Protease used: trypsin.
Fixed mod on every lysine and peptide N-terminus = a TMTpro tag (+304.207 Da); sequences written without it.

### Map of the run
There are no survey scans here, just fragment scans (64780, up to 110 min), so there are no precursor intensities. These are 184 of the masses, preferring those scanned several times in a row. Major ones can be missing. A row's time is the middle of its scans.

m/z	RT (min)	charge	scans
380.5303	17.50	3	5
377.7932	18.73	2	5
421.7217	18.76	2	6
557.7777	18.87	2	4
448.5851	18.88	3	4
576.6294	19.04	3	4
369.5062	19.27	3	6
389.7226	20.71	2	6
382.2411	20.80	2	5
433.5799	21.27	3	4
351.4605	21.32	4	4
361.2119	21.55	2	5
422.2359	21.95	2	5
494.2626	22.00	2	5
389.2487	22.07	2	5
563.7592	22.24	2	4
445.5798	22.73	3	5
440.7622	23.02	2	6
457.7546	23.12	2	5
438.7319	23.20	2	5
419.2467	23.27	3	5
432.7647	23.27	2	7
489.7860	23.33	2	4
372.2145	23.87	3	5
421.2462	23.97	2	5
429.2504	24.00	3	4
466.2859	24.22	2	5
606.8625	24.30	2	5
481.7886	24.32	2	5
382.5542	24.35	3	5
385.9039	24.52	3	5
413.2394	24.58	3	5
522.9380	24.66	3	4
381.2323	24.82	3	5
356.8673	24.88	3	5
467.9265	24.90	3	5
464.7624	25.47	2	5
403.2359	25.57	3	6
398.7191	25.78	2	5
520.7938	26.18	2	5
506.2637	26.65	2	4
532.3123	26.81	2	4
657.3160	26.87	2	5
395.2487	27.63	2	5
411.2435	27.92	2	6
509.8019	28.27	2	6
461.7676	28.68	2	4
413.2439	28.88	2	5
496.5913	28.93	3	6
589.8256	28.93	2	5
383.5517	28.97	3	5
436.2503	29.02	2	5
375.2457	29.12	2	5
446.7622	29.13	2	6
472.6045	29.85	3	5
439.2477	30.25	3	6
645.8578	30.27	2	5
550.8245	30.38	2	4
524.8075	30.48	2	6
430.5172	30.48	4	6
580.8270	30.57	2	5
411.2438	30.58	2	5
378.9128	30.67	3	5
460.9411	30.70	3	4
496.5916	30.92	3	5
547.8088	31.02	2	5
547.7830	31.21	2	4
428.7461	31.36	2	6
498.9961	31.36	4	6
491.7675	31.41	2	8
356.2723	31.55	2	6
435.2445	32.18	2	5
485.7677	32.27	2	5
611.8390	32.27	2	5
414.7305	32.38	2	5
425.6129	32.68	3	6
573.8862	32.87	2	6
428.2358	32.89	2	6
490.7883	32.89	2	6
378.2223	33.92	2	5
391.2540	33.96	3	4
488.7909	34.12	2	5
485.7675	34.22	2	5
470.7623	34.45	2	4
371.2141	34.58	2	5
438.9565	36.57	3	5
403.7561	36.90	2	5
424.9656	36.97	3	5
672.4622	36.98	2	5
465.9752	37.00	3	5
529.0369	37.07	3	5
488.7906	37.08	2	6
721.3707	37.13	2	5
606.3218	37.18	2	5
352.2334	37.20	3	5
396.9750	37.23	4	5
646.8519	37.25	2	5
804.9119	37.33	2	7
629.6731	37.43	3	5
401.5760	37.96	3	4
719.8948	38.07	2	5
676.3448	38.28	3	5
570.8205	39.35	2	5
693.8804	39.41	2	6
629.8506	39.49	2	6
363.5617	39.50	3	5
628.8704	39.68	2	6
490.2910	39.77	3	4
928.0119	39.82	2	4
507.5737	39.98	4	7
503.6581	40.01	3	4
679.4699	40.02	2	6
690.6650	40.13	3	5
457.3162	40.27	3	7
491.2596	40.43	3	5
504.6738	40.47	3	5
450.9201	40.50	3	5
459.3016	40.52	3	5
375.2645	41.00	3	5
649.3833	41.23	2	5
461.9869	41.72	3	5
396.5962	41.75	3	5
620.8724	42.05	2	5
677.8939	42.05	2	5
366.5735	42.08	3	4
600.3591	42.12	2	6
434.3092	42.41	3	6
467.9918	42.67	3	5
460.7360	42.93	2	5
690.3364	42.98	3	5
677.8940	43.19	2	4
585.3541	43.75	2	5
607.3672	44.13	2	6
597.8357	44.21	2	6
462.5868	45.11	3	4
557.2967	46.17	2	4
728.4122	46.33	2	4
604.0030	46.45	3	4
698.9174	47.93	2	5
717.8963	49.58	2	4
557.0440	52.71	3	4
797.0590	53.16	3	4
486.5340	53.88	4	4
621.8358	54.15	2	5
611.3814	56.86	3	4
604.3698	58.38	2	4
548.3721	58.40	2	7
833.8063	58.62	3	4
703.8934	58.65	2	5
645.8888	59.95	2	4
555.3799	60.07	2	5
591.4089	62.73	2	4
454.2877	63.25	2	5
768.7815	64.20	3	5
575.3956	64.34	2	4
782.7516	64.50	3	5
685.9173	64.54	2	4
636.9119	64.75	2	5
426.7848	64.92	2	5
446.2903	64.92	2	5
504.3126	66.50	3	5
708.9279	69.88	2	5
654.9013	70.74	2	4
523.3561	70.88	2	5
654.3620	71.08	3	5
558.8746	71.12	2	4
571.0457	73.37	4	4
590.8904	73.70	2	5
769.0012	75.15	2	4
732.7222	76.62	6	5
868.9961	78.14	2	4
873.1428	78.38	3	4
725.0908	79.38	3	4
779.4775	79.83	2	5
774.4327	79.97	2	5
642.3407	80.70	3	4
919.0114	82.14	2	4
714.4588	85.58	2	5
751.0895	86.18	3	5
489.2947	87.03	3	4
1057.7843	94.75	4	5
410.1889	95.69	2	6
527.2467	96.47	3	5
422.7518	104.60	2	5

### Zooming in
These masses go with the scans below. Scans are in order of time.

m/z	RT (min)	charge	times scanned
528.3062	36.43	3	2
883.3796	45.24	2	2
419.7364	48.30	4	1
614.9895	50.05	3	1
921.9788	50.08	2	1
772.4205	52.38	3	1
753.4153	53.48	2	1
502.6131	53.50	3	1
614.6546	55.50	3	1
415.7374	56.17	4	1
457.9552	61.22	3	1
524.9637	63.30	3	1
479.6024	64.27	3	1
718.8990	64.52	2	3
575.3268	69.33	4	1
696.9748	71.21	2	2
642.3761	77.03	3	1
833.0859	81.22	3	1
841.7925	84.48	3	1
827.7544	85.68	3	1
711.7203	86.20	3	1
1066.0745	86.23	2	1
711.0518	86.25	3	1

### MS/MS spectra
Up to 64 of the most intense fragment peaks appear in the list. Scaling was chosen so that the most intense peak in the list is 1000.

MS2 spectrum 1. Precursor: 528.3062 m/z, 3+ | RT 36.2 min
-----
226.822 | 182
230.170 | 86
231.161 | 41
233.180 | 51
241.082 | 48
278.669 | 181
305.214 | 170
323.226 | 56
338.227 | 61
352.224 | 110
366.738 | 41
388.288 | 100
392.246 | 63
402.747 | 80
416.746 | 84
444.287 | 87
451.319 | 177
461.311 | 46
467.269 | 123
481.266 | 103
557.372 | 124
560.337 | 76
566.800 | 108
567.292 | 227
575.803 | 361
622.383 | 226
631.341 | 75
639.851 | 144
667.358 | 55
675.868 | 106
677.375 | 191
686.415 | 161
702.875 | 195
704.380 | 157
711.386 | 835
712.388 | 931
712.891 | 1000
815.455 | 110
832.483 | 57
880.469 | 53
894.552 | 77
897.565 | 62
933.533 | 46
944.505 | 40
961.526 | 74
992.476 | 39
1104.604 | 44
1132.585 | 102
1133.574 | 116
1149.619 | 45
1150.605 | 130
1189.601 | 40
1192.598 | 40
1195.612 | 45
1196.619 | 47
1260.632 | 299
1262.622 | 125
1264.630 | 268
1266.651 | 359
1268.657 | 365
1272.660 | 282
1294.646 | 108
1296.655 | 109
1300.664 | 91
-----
Matched peaks:
m/z 451.319: y1 +K
m/z 622.383: y3 +GN
m/z 880.469: y5 +EE
m/z 461.311: b1 +R
m/z 231.161: b1^2
m/z 352.224: b3^2 +LE
m/z 832.483: b4 +E
m/z 416.746: b4^2
m/z 961.526: b5 +E
m/z 481.266: b5^2
m/z 1132.585: b7 +GN
m/z 566.800: b7^2
m/z 992.476: y6-17
m/z 557.372: b2-17
m/z 686.415: b3-17
m/z 815.455: b4-17
m/z 944.505: b5-17
m/z 933.533: a5
m/z 305.214: whole tag
Sequences that fit:
1. RLEEEGNK, firm

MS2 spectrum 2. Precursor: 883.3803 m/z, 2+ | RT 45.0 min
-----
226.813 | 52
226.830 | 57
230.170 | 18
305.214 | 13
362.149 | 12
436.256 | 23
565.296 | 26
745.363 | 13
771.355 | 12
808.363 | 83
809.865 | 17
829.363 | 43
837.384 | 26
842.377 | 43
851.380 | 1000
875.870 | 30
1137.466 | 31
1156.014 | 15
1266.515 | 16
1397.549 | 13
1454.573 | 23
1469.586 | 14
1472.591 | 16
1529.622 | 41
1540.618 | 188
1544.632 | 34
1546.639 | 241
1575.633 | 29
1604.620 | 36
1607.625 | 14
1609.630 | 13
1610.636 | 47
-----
Matched peaks: no assignments
Sequences that fit: unknown

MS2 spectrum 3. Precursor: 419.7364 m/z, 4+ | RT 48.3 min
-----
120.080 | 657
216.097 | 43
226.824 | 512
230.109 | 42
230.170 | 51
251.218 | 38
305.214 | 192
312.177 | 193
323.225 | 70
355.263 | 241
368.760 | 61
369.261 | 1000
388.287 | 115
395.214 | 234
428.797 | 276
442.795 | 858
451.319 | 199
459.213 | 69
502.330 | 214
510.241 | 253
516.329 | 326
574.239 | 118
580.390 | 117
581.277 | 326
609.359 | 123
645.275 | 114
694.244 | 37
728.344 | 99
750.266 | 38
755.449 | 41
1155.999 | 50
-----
Matched peaks:
m/z 312.177: y2 +HR
m/z 459.213: y3 +M(ox)
m/z 230.109: y3^2
m/z 574.239: y4 +D
m/z 645.275: y5 +A
m/z 369.261: b1^2 +K
m/z 442.795: b2^2 +F
m/z 516.329: b3^2 +F
m/z 609.359: b5^2 +AD
m/z 395.214: y3-64
m/z 510.241: y4-64
m/z 581.277: y5-64
m/z 728.344: y6-64
m/z 120.080: immonium F
m/z 305.214: whole tag
Sequences that fit:
1. KFFADM(ox)HR, firm

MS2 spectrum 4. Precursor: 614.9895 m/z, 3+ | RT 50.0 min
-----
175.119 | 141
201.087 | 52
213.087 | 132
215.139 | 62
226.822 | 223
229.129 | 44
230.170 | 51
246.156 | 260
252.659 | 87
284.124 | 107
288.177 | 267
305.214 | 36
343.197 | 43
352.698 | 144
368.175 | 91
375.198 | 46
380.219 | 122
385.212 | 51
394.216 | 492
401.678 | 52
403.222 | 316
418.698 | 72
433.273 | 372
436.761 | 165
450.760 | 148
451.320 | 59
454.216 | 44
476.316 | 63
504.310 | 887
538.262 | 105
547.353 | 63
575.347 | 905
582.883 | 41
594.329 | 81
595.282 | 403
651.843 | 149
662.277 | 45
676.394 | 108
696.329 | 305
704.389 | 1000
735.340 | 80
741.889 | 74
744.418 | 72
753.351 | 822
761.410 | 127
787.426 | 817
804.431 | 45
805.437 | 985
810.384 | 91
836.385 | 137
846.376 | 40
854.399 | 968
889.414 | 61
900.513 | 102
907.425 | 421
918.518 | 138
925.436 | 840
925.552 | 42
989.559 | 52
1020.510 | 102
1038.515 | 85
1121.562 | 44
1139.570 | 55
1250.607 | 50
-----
Matched peaks:
m/z 175.119: y1 +R
m/z 246.156: y2 +A
m/z 375.198: y3 +E
m/z 538.262: y4 +Y
m/z 595.282: y5 +G
m/z 696.329: y6 +T
m/z 753.351: y7 +G
m/z 854.399: y8 +T
m/z 925.436: y9 +A
m/z 1038.515: y10 +L
m/z 1139.570: y11 +T
m/z 433.273: b1 +Q
m/z 504.310: b2 +A
m/z 575.347: b3 +A
m/z 704.389: b4 +E
m/z 805.437: b5 +T
m/z 918.518: b6 +L
m/z 989.559: b7 +A
m/z 229.129: y2-17
m/z 735.340: y7-18
m/z 368.175: y7-18^2
m/z 836.385: y8-18
m/z 418.698: y8-18^2
m/z 907.425: y9-18
m/z 454.216: y9-18^2
m/z 1020.510: y10-18
m/z 1121.562: y11-18
m/z 1250.607: y12-18
m/z 787.426: b5-18
m/z 900.513: b6-18
m/z 476.316: a2
m/z 547.353: a3
m/z 676.394: a4
m/z 201.087: int(AE)
m/z 215.139: int(TL)
m/z 343.197: int(LATG)
m/z 305.214: whole tag
Sequences that fit:
1. QAAETLATGTGYEAR, firm

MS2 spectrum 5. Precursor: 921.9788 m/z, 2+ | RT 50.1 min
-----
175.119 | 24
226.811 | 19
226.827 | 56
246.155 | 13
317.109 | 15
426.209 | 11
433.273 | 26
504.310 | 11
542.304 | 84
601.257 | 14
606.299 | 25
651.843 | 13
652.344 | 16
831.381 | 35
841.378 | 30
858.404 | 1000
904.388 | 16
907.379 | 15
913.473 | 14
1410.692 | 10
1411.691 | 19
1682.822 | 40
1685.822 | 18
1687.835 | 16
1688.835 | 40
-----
The same neutral mass as scan 4, in a different charge state and at about the same time. Recurring here: scan 4's b1, b2, y1 and y2.
Matched peaks:
m/z 175.119: y1 +R
m/z 246.155: y2 +A
m/z 1410.692: y14
m/z 433.273: b1 +Q
m/z 504.310: b2 +A
m/z 913.473: precursor-17^2
Sequences that fit:
1. QAAETLATGTGYEAR, good

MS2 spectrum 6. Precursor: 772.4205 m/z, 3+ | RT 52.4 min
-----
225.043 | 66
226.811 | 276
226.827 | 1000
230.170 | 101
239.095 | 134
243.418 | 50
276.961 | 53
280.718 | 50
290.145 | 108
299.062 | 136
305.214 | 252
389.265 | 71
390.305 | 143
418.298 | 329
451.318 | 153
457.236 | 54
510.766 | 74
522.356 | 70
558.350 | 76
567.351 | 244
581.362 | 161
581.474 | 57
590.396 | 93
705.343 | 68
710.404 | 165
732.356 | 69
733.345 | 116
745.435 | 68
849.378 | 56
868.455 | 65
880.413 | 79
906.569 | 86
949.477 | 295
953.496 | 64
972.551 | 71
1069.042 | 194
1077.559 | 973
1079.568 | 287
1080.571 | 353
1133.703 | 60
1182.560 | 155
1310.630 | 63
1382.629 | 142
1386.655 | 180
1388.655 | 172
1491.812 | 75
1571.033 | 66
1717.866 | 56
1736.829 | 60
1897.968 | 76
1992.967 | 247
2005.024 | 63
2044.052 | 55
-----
Matched peaks:
m/z 389.265: y4^2
m/z 906.569: y5 +E
m/z 1133.703: y7 +QV
m/z 567.351: y7^2
m/z 1491.812: y10 +END
m/z 1897.968: y13 +YEN
m/z 949.477: y13^2
m/z 418.298: b1 +I
m/z 581.362: b2 +Y
m/z 710.404: b3 +E
m/z 953.496: b5 +NE
m/z 1182.560: b7 +ND
m/z 1310.630: b8 +Q
m/z 590.396: y2-17
m/z 558.350: y7-18^2
m/z 1717.866: y12-17
m/z 390.305: a1
m/z 305.214: whole tag
Sequences that fit:
1. IYENENDQVEAVKR, firm

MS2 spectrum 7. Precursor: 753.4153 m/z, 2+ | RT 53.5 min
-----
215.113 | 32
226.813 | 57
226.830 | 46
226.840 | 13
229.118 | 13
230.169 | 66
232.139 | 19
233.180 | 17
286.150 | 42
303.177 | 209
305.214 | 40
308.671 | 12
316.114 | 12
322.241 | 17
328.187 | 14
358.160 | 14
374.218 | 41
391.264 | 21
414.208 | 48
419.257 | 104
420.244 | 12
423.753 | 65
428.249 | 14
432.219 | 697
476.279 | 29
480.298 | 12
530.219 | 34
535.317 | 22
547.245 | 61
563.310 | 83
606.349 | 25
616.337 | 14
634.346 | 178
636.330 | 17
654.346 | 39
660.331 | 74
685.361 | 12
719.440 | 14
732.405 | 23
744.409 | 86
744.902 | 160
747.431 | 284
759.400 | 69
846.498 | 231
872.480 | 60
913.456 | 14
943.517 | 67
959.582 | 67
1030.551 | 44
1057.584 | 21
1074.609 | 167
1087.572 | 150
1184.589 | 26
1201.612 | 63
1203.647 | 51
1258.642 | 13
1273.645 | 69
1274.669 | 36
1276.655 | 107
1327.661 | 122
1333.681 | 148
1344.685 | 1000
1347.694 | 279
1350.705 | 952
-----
Matched peaks:
m/z 232.139: y2 +GR
m/z 303.177: y3 +A
m/z 432.219: y4 +E
m/z 547.245: y5 +D
m/z 660.331: y6 +I
m/z 759.400: y7 +V
m/z 872.480: y8 +L
m/z 943.517: y9 +A
m/z 1030.551: y10 +S
m/z 1087.572: y11 +G
m/z 419.257: b1 +N
m/z 476.279: b2 +G
m/z 563.310: b3 +S
m/z 634.346: b4 +A
m/z 747.431: b5 +L
m/z 846.498: b6 +V
m/z 959.582: b7 +I
m/z 1074.609: b8 +D
m/z 1203.647: b9 +E
m/z 215.113: y2-17
m/z 286.150: y3-17
m/z 414.208: y4-18
m/z 530.219: y5-17
m/z 616.337: b4-18
m/z 1057.584: b8-17
m/z 391.264: a1
m/z 535.317: a3
m/z 606.349: a4
m/z 719.440: a5
m/z 744.409: precursor-18^2
m/z 744.902: precursor-17^2
m/z 229.118: int(ID)
m/z 316.114: int(DEA)
m/z 328.187: int(VID)
m/z 358.160: int(IDE)
m/z 305.214: whole tag
Sequences that fit:
1. NGSALVIDEAGR, firm

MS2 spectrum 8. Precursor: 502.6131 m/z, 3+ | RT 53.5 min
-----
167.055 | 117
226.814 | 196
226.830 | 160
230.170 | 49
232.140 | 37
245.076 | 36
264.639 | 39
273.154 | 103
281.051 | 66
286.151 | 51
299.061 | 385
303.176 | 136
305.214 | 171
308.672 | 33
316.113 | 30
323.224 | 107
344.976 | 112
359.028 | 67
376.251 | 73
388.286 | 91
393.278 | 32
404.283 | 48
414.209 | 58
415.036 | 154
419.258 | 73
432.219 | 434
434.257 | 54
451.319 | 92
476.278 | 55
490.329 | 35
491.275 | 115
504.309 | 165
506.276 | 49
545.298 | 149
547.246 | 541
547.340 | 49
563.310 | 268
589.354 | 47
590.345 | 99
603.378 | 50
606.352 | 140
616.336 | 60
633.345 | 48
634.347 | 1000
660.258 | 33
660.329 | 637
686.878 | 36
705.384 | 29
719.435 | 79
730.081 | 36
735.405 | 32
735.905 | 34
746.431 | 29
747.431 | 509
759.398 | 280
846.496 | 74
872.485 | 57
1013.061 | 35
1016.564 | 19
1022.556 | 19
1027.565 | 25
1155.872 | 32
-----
Same neutral mass as scan 7, at another charge and at about the same time. Shared peaks include scan 7's b6, y2, y3, y4, y5, y6, y7 and y8.
Matched peaks:
m/z 232.140: y2 +GR
m/z 303.176: y3 +A
m/z 432.219: y4 +E
m/z 547.246: y5 +D
m/z 660.329: y6 +I
m/z 759.398: y7 +V
m/z 872.485: y8 +L
m/z 419.258: b1 +N
m/z 476.278: b2 +G
m/z 563.310: b3 +S
m/z 634.347: b4 +A
m/z 747.431: b5 +L
m/z 846.496: b6 +V
m/z 286.151: y3-17
m/z 414.209: y4-18
m/z 545.298: b3-18
m/z 616.336: b4-18
m/z 606.352: a4
m/z 719.435: a5
m/z 245.076: int(DE)
m/z 316.113: int(DEA)
m/z 305.214: whole tag
Sequences that fit:
1. NGSALVIDEAGR, firm

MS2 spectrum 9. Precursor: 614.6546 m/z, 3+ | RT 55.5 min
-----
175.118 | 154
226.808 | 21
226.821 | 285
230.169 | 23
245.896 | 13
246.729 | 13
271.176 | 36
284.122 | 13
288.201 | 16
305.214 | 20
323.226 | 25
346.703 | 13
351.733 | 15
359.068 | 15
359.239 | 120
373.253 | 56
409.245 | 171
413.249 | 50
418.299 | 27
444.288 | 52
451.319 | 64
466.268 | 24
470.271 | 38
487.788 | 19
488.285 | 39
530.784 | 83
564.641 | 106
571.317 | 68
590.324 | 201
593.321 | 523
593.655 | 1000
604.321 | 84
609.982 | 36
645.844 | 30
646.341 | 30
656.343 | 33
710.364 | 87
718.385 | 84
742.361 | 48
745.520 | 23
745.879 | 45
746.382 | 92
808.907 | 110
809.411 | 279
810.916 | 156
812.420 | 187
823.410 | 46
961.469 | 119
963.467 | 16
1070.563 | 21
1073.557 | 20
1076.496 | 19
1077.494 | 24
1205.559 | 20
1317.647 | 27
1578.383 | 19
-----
Matched peaks:
m/z 175.118: y1 +R
m/z 288.201: y2 +L
m/z 359.239: y3 +A
m/z 488.285: y4 +E
m/z 351.733: b3^2 +RLQ
m/z 409.245: b4^2 +D
m/z 466.268: b5^2 +N
m/z 530.784: b6^2 +E
m/z 604.321: b7^2 +F
m/z 742.361: b9^2 +M(ox)E
m/z 271.176: y2-17
m/z 470.271: y4-18
m/z 571.317: y5-64
m/z 718.385: y6-64
m/z 961.469: y8-64
m/z 1076.496: y9-64
m/z 1317.647: y11-64
m/z 593.321: precursor-64^3
m/z 305.214: whole tag
m/z 593.655: precursor-64^3 iso1
m/z 1077.494: y9-64 iso1
Sequences that fit:
1. RLQDNEFM(ox)EALR, firm

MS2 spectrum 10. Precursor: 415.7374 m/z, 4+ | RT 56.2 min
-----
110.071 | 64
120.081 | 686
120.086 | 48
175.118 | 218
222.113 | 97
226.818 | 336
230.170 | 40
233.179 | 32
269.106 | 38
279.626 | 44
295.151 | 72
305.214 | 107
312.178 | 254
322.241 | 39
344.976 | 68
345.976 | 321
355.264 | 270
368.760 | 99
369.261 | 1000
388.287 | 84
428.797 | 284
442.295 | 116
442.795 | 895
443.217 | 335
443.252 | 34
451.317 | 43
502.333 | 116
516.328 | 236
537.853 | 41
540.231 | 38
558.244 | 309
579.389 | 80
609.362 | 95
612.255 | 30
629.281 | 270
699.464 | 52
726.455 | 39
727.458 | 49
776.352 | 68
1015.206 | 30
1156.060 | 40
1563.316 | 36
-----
Against scan 3, this peptide measures about 16.00 Da lighter. Shared peaks include scan 3's b1^2, b2^2, b3^2, b5^2 and y2. Moved by the same mass, divided by the ion's charge: that scan's y3 to 443.217, y3^2 to 222.113, y4 to 558.244, y5 to 629.281.
Matched peaks:
m/z 175.118: y1 +R
m/z 312.178: y2 +H
m/z 443.217: y3 +M
m/z 222.113: y3^2
m/z 558.244: y4 +D
m/z 279.626: y4^2
m/z 629.281: y5 +A
m/z 776.352: y6 +F
m/z 369.261: b1^2 +K
m/z 442.795: b2^2 +F
m/z 516.328: b3^2 +F
m/z 609.362: b5^2 +AD
m/z 295.151: y2-17
m/z 540.231: y4-18
m/z 612.255: y5-17
m/z 269.106: int(MH)
m/z 110.071: immonium H
m/z 120.081: immonium F
m/z 305.214: whole tag
Sequences that fit:
1. KFFADMHR, firm

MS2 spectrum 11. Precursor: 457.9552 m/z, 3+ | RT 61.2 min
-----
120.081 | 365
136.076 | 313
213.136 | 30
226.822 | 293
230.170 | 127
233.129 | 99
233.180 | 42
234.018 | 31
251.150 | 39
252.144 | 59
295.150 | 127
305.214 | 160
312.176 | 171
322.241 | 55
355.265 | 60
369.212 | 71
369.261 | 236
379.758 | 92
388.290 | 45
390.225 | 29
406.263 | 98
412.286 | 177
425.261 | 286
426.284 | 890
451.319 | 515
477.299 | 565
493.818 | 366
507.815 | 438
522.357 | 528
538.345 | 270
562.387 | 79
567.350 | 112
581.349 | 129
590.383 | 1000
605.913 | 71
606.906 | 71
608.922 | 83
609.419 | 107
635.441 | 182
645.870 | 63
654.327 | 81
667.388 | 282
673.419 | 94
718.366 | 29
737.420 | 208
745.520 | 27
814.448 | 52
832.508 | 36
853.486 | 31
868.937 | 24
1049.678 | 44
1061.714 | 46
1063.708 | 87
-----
Matched peaks:
m/z 451.319: y1 +K
m/z 522.357: y2 +A
m/z 635.441: y3 +L
m/z 406.263: b1 +T
m/z 477.299: b2 +A
m/z 590.383: b3 +L
m/z 737.420: b4 +M(ox)
m/z 673.419: b4-64
m/z 562.387: a3
m/z 305.214: whole tag
Sequences that fit:
1. TALM(ox)LAK, firm

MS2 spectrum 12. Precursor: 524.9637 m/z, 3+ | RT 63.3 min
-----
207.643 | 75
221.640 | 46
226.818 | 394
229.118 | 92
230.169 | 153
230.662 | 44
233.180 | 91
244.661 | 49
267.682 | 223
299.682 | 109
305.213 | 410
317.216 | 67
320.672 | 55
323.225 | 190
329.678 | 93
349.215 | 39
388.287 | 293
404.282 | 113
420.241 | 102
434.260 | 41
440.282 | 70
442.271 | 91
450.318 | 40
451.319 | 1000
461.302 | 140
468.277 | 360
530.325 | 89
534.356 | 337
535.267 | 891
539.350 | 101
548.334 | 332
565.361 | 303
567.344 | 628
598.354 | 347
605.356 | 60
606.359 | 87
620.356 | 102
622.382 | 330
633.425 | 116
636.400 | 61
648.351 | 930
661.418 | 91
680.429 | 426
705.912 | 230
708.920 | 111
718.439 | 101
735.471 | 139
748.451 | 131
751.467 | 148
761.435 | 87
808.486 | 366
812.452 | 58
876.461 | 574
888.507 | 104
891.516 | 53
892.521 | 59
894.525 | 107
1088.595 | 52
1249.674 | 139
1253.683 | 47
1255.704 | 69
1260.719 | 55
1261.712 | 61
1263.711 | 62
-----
Matched peaks:
m/z 451.319: y1 +K
m/z 598.354: y2 +M(ox)
m/z 299.682: y2^2
m/z 349.215: y3^2 +V
m/z 812.452: y4 +D
m/z 420.241: b1 +D
m/z 535.267: b2 +D
m/z 648.351: b3 +I
m/z 761.435: b4 +I
m/z 876.461: b5 +D
m/z 534.356: y2-64
m/z 267.682: y2-64^2
m/z 633.425: y3-64
m/z 317.216: y3-64^2
m/z 748.451: y4-64
m/z 620.356: a3
m/z 305.213: whole tag
Sequences that fit:
1. DDIIDVM(ox)K, firm

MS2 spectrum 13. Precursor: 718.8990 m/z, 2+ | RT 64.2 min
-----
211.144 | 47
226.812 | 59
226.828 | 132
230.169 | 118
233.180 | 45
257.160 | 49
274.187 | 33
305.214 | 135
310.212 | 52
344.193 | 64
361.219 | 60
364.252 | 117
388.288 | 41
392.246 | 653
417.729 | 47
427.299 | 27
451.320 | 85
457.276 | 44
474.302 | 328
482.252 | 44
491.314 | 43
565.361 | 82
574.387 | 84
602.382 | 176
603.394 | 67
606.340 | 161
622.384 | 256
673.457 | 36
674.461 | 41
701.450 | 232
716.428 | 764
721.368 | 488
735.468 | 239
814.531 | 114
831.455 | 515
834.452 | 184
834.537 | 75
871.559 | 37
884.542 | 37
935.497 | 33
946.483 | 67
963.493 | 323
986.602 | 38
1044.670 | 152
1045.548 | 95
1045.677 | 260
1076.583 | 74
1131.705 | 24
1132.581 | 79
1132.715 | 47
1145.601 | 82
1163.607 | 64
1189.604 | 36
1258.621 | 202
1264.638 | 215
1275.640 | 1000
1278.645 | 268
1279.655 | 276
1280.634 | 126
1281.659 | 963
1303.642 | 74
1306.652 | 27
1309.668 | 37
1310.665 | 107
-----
Matched peaks:
m/z 274.187: y2 +VR
m/z 361.219: y3 +S
m/z 474.302: y4 +L
m/z 716.428: y6 +LE
m/z 831.455: y7 +D
m/z 946.483: y8 +D
m/z 1045.548: y9 +V
m/z 392.246: b1 +S
m/z 491.314: b2 +V
m/z 606.340: b3 +D
m/z 721.368: b4 +D
m/z 834.452: b5 +L
m/z 963.493: b6 +E
m/z 1076.583: b7 +L
m/z 1163.607: b8 +S
m/z 257.160: y2-17
m/z 344.193: y3-17
m/z 457.276: y4-17
m/z 1145.601: b8-18
m/z 364.252: a1
m/z 935.497: a6
m/z 305.214: whole tag
Sequences that fit:
1. SVDDLELSVR, firm

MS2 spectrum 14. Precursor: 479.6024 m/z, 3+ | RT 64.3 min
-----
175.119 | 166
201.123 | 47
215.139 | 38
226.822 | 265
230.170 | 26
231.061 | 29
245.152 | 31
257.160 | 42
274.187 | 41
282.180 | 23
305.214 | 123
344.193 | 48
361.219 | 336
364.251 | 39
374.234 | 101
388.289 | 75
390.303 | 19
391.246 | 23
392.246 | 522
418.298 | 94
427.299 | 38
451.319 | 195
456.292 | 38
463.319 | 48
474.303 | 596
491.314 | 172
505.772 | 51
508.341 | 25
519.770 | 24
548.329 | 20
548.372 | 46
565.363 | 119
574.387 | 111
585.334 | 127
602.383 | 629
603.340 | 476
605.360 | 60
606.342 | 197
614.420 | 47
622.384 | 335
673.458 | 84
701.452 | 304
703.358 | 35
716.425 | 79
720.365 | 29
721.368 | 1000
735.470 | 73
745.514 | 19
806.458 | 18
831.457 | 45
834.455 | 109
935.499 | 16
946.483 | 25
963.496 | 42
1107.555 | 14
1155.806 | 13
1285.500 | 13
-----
Same neutral mass as scan 13, in a different charge state and at about the same time. Shared peaks include that scan's b5, b6, y2, y3, y4, y6, y7 and y8.
Matched peaks:
m/z 175.119: y1 +R
m/z 274.187: y2 +V
m/z 361.219: y3 +S
m/z 474.303: y4 +L
m/z 603.340: y5 +E
m/z 716.425: y6 +L
m/z 831.457: y7 +D
m/z 946.483: y8 +D
m/z 392.246: b1 +S
m/z 491.314: b2 +V
m/z 606.342: b3 +D
m/z 721.368: b4 +D
m/z 834.455: b5 +L
m/z 963.496: b6 +E
m/z 257.160: y2-17
m/z 344.193: y3-17
m/z 456.292: y4-18
m/z 585.334: y5-18
m/z 703.358: b4-18
m/z 364.251: a1
m/z 463.319: a2
m/z 806.458: a5
m/z 935.499: a6
m/z 201.123: int(LS)
m/z 231.061: int(DD)
m/z 305.214: whole tag
Sequences that fit:
1. SVDDLELSVR, firm

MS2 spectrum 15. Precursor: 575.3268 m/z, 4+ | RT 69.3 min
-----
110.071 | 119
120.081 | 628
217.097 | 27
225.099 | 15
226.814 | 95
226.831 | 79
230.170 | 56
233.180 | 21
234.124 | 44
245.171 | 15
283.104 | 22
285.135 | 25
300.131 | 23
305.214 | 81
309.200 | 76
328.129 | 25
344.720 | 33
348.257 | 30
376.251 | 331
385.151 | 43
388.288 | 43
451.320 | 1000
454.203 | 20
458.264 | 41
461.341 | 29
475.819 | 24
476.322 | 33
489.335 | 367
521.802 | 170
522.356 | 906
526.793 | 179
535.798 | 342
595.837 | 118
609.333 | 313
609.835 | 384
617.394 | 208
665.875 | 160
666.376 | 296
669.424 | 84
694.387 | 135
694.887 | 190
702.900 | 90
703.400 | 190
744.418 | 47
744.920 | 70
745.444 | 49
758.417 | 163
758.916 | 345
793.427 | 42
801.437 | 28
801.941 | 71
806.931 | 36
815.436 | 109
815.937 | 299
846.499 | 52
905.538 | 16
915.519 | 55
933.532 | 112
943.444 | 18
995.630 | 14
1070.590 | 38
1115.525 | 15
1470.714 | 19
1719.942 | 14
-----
Matched peaks:
m/z 451.320: y1 +K
m/z 522.356: y2 +A
m/z 669.424: y3 +F
m/z 376.251: b1 +A
m/z 489.335: b2 +L
m/z 617.394: b3 +Q
m/z 846.499: b6 +AGT
m/z 933.532: b7 +S
m/z 1070.590: b8 +H
m/z 535.798: b8^2
m/z 609.333: b9^2 +F
m/z 665.875: b10^2 +L
m/z 694.387: b11^2 +G
m/z 758.417: b12^2 +Q
m/z 815.436: b13^2 +N
m/z 915.519: b7-18
m/z 526.793: b8-18^2
m/z 348.257: a1
m/z 461.341: a2
m/z 905.538: a7
m/z 225.099: int(SH)
m/z 285.135: int(HF)
m/z 300.131: int(GQN)
m/z 110.071: immonium H
m/z 120.081: immonium F
m/z 305.214: whole tag
m/z 609.835: b9^2 iso1
m/z 694.887: b11^2 iso1
Sequences that fit:
1. ALQAGTSHFLGQNFAK, firm

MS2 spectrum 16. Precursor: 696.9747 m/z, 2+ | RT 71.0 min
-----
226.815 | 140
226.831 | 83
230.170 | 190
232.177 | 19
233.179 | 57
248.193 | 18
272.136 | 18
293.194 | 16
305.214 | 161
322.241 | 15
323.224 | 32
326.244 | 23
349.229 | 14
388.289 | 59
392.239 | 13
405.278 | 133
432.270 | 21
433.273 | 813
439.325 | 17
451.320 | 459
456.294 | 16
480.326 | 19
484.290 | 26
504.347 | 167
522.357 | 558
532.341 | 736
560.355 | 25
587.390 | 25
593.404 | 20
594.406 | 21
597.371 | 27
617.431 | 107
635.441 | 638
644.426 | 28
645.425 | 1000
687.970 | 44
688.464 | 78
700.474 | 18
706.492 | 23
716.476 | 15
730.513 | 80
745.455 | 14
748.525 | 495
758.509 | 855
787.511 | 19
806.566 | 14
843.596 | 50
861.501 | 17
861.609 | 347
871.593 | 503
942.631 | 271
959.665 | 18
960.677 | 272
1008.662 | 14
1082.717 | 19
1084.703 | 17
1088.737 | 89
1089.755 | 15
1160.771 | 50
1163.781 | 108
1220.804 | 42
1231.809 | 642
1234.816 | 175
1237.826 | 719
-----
Matched peaks:
m/z 451.320: y1 +K
m/z 522.357: y2 +A
m/z 635.441: y3 +L
m/z 748.525: y4 +I
m/z 861.609: y5 +I
m/z 960.677: y6 +V
m/z 433.273: b1 +Q
m/z 532.341: b2 +V
m/z 645.425: b3 +I
m/z 758.509: b4 +I
m/z 871.593: b5 +L
m/z 942.631: b6 +A
m/z 730.513: y4-18
m/z 405.278: a1
m/z 504.347: a2
m/z 617.431: a3
m/z 843.596: a5
m/z 687.970: precursor-18^2
m/z 688.464: precursor-17^2
m/z 326.244: int(VII)
m/z 439.325: int(VIIL)
m/z 305.214: whole tag
Sequences that fit:
1. QVIILAK, good

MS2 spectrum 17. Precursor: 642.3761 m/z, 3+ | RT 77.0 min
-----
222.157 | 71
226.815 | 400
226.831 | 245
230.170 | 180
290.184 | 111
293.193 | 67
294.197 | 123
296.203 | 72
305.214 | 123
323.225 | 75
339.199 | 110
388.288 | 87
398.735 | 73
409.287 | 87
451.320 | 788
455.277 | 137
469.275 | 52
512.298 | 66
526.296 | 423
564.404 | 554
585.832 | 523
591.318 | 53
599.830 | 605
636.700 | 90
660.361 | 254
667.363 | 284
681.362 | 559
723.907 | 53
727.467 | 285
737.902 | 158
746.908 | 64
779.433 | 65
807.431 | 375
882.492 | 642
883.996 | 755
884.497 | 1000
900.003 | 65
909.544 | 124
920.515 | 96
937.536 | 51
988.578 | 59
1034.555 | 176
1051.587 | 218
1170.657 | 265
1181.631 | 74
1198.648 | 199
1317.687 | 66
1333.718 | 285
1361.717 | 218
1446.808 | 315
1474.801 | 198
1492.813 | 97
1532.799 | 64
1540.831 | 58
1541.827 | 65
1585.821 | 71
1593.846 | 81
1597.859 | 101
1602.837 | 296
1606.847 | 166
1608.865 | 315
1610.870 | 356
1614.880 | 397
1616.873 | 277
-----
Matched peaks:
m/z 451.320: y1 +K
m/z 564.404: y2 +L
m/z 727.467: y3 +Y
m/z 988.578: y5 +NF
m/z 339.199: b3^2 +SRE
m/z 937.536: b5 +FI
m/z 469.275: b5^2
m/z 1051.587: b6 +N
m/z 526.296: b6^2
m/z 1198.648: b7 +F
m/z 599.830: b7^2
m/z 1361.717: b8 +Y
m/z 681.362: b8^2
m/z 1474.801: b9 +L
m/z 737.902: b9^2
m/z 660.361: b3-17
m/z 807.431: b4-17
m/z 920.515: b5-17
m/z 1034.555: b6-17
m/z 1181.631: b7-17
m/z 591.318: b7-17^2
m/z 909.544: a5
m/z 1170.657: a7
m/z 1333.718: a8
m/z 1446.808: a9
m/z 636.700: precursor-17^3
m/z 305.214: whole tag
Sequences that fit:
1. SREFINFYLK, firm

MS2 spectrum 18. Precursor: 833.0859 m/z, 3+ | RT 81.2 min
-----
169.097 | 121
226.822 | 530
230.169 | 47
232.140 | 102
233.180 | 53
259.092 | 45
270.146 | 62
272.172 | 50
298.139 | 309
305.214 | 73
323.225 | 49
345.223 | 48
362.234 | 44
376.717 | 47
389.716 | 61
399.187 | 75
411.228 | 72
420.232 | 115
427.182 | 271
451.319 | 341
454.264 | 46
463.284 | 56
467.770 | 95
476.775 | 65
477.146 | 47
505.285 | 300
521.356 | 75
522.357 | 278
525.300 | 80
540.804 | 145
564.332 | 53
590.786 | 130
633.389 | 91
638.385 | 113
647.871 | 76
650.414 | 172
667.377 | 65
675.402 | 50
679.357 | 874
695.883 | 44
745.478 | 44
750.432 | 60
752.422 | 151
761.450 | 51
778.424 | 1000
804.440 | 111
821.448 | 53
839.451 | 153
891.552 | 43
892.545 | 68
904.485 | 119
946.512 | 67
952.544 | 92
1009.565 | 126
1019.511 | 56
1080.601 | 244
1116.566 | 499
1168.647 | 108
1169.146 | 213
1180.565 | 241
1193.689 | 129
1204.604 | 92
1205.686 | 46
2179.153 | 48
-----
Matched peaks:
m/z 232.140: y2 +GR
m/z 345.223: y3 +L
m/z 752.422: y6 +M(ox)FL
m/z 1180.565: y10
m/z 590.786: y10^2
m/z 463.284: b2 +SA
m/z 564.332: b3 +T
m/z 679.357: b4 +D
m/z 778.424: b5 +V
m/z 946.512: b7 +PA
m/z 1204.604: b9 +EE
m/z 904.485: y8-64
m/z 1019.511: y9-64
m/z 1116.566: y10-64
m/z 750.432: a5
m/z 298.139: int(PAE)
m/z 427.182: int(PAEE)
m/z 305.214: whole tag
Sequences that fit:
1. SATDVPAEELPDSEM(ox)FLLGR, firm

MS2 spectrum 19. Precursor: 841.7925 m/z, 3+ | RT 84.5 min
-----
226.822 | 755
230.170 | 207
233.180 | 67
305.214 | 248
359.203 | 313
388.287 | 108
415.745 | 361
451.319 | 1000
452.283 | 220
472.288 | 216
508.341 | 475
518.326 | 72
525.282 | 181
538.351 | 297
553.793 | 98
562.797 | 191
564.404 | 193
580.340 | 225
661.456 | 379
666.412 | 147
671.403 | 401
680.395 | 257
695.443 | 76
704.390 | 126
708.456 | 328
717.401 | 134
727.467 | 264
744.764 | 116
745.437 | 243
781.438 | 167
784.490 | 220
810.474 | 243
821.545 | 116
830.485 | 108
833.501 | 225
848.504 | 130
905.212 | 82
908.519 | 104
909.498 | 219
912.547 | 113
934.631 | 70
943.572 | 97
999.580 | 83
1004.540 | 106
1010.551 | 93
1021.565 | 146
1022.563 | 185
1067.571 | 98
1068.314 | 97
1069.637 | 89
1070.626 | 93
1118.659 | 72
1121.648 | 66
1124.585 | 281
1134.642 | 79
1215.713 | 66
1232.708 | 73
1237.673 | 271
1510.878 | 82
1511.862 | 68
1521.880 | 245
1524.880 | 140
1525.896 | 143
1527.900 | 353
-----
Matched peaks:
m/z 451.319: y1 +K
m/z 564.404: y2 +I
m/z 695.443: y3 +M
m/z 810.474: y4 +D
m/z 452.283: b1 +F
m/z 580.340: b2 +Q
m/z 717.401: b3 +H
m/z 359.203: b3^2
m/z 830.485: b4 +L
m/z 415.745: b4^2
m/z 943.572: b5 +I
m/z 472.288: b5^2
m/z 305.214: whole tag
Sequences that fit:
1. FQHLIWLEGGNNDMIK, firm

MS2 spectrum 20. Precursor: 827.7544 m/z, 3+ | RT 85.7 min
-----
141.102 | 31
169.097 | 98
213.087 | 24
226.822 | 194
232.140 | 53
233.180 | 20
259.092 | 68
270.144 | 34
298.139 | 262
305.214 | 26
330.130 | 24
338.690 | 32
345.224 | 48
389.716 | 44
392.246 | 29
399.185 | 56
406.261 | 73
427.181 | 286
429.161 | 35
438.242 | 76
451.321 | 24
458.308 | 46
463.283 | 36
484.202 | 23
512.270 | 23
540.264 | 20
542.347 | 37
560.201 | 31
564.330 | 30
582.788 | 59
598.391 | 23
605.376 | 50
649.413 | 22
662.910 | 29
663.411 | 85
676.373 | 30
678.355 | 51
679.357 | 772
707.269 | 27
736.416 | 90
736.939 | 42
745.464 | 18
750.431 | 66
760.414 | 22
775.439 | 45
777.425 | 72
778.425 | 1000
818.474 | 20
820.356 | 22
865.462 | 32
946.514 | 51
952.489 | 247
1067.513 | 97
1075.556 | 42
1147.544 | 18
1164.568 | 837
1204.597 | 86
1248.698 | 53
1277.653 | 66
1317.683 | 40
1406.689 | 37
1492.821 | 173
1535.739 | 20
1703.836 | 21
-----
Relative to scan 18, this peptide measures about 15.99 Da lighter. Recurring here: that scan's b2, b3, b4, b5, b7, b9, y2 and y3. Shifted by that mass, divided by the ion's charge: that scan's y6 to 736.416, y10 to 1164.568, y10^2 to 582.788.
Matched peaks:
m/z 232.140: y2 +GR
m/z 345.224: y3 +L
m/z 458.308: y4 +L
m/z 605.376: y5 +F
m/z 736.416: y6 +M
m/z 865.462: y7 +E
m/z 952.489: y8 +S
m/z 1067.513: y9 +D
m/z 1164.568: y10 +P
m/z 582.788: y10^2
m/z 1277.653: y11 +L
m/z 1406.689: y12 +E
m/z 1535.739: y13 +E
m/z 1703.836: y15 +PA
m/z 392.246: b1 +S
m/z 463.283: b2 +A
m/z 564.330: b3 +T
m/z 679.357: b4 +D
m/z 778.425: b5 +V
m/z 946.514: b7 +PA
m/z 1075.556: b8 +E
m/z 1204.597: b9 +E
m/z 1317.683: b10 +L
m/z 1147.544: y10-17
m/z 760.414: b5-18
m/z 750.431: a5
m/z 141.102: int(PA-28)
m/z 169.097: int(PA)
m/z 213.087: int(PD)
m/z 259.092: int(EE)
m/z 298.139: int(PAE)
m/z 330.130: int(AEE)
m/z 427.181: int(PAEE)
m/z 429.161: int(PDSE)
m/z 540.264: int(PAEEL)
m/z 560.201: int(PDSEM)
m/z 707.269: int(PDSEMF)
m/z 305.214: whole tag
Sequences that fit:
1. SATDVPAEELPDSEMFLLGR, firm

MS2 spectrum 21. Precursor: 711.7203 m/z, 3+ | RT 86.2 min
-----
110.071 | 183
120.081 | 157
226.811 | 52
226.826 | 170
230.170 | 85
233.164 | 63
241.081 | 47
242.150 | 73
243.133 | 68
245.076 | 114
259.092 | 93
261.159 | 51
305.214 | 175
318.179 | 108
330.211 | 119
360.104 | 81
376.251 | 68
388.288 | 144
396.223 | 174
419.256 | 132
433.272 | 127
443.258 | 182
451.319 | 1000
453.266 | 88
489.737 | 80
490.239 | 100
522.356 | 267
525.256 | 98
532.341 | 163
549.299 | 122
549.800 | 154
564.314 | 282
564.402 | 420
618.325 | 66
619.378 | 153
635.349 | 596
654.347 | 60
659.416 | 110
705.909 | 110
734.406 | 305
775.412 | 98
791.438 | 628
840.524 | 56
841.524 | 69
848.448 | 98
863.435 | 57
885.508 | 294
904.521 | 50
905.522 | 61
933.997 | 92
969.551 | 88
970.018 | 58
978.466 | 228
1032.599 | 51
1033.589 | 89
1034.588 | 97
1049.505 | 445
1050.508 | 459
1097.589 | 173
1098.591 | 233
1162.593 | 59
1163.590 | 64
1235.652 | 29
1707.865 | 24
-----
Matched peaks:
m/z 451.319: y1 +K
m/z 564.402: y2 +L
m/z 840.524: y4 +EF
m/z 969.551: y5 +E
m/z 419.256: b1 +N
m/z 532.341: b2 +L
m/z 619.378: b3 +S
m/z 734.406: b4 +D
m/z 863.435: b5 +E
m/z 978.466: b6 +D
m/z 1049.505: b7 +A
m/z 1162.593: b8 +I
m/z 848.448: y12-17^2
m/z 360.104: int(DED)
m/z 120.081: immonium F
m/z 305.214: whole tag
m/z 841.524: y4 iso1
m/z 1050.508: b7 iso1
m/z 1163.590: b8 iso1
Sequences that fit:
1. NLSDEDAIEEFLK at M+2, firm

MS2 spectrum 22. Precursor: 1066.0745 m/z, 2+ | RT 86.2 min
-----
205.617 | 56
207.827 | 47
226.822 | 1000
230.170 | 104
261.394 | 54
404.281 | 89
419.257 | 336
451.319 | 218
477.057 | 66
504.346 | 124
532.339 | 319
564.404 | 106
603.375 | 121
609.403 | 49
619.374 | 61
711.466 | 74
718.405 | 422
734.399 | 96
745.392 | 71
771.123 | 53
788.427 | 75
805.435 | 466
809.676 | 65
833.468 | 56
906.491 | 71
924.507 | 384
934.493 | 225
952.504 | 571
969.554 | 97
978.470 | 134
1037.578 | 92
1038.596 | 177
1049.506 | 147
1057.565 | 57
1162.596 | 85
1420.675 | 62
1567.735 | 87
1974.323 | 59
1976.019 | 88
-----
Matched peaks:
m/z 451.319: y1 +K
m/z 564.404: y2 +L
m/z 711.466: y3 +F
m/z 969.554: y5 +EE
m/z 419.257: b1 +N
m/z 532.339: b2 +L
m/z 619.374: b3 +S
m/z 734.399: b4 +D
m/z 978.470: b6 +ED
m/z 1049.506: b7 +A
m/z 1162.596: b8 +I
m/z 1420.675: b10 +EE
m/z 1567.735: b11 +F
m/z 504.346: a2
m/z 1057.565: precursor-17^2
Sequences that fit:
1. NLSDEDAIEEFLK, firm

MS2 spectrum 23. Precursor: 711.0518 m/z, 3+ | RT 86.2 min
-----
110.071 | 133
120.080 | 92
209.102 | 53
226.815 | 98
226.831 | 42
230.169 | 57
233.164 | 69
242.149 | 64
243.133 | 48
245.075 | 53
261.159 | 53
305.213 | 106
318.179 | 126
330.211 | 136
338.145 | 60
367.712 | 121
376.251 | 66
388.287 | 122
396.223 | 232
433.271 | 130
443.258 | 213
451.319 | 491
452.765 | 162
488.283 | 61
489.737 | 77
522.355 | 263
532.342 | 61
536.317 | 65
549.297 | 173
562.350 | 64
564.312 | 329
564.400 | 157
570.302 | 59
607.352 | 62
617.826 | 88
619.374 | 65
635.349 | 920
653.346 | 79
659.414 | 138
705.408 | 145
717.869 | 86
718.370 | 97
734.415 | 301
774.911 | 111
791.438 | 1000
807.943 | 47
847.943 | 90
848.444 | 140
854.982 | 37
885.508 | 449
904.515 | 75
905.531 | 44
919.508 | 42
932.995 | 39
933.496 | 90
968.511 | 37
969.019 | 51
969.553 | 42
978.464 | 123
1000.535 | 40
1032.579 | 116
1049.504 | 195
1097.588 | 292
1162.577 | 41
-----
Same neutral mass as scan 22, in a different charge state and at about the same time. The peaks in common include that scan's b2, b3, b6, b7, b8, y1, y2 and y5.
Matched peaks:
m/z 451.319: y1 +K
m/z 564.400: y2 +L
m/z 969.553: y5 +EEF
m/z 532.342: b2 +NL
m/z 619.374: b3 +S
m/z 978.464: b6 +DED
m/z 1049.504: b7 +A
m/z 1162.577: b8 +I
m/z 847.943: y12-18^2
m/z 848.444: y12-17^2
m/z 120.080: immonium F
m/z 305.213: whole tag
Sequences that fit:
1. NLSDEDAIEEFLK, firm
Probably mixed in: AGMAVGLAGLFIEAHPDPEHAK/4 at m/z 710.64, with b2 433.271, y2 522.355, b3 564.312, b4 635.349, y3 659.414, b5 734.415, b6 791.438, y5 885.508, b7 904.515, y6 1000.535, b9 1032.579, y7 1097.588

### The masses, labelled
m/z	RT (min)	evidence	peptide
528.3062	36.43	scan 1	RLEEEGNK
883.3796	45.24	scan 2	unknown
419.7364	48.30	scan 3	KFFADM(ox)HR
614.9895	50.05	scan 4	QAAETLATGTGYEAR
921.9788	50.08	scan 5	QAAETLATGTGYEAR
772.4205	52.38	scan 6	IYENENDQVEAVKR
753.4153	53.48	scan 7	NGSALVIDEAGR
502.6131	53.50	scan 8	NGSALVIDEAGR
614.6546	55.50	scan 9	RLQDNEFM(ox)EALR
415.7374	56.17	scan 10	KFFADMHR
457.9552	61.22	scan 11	TALM(ox)LAK
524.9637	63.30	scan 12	DDIIDVM(ox)K
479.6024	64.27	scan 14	SVDDLELSVR
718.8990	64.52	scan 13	SVDDLELSVR
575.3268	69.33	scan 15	ALQAGTSHFLGQNFAK
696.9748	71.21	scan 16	QVIILAK
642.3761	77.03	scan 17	SREFINFYLK
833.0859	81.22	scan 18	SATDVPAEELPDSEM(ox)FLLGR
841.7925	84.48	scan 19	FQHLIWLEGGNNDMIK
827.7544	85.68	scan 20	SATDVPAEELPDSEMFLLGR
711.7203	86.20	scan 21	NLSDEDAIEEFLK at M+2
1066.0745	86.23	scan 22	NLSDEDAIEEFLK
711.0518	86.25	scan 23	NLSDEDAIEEFLK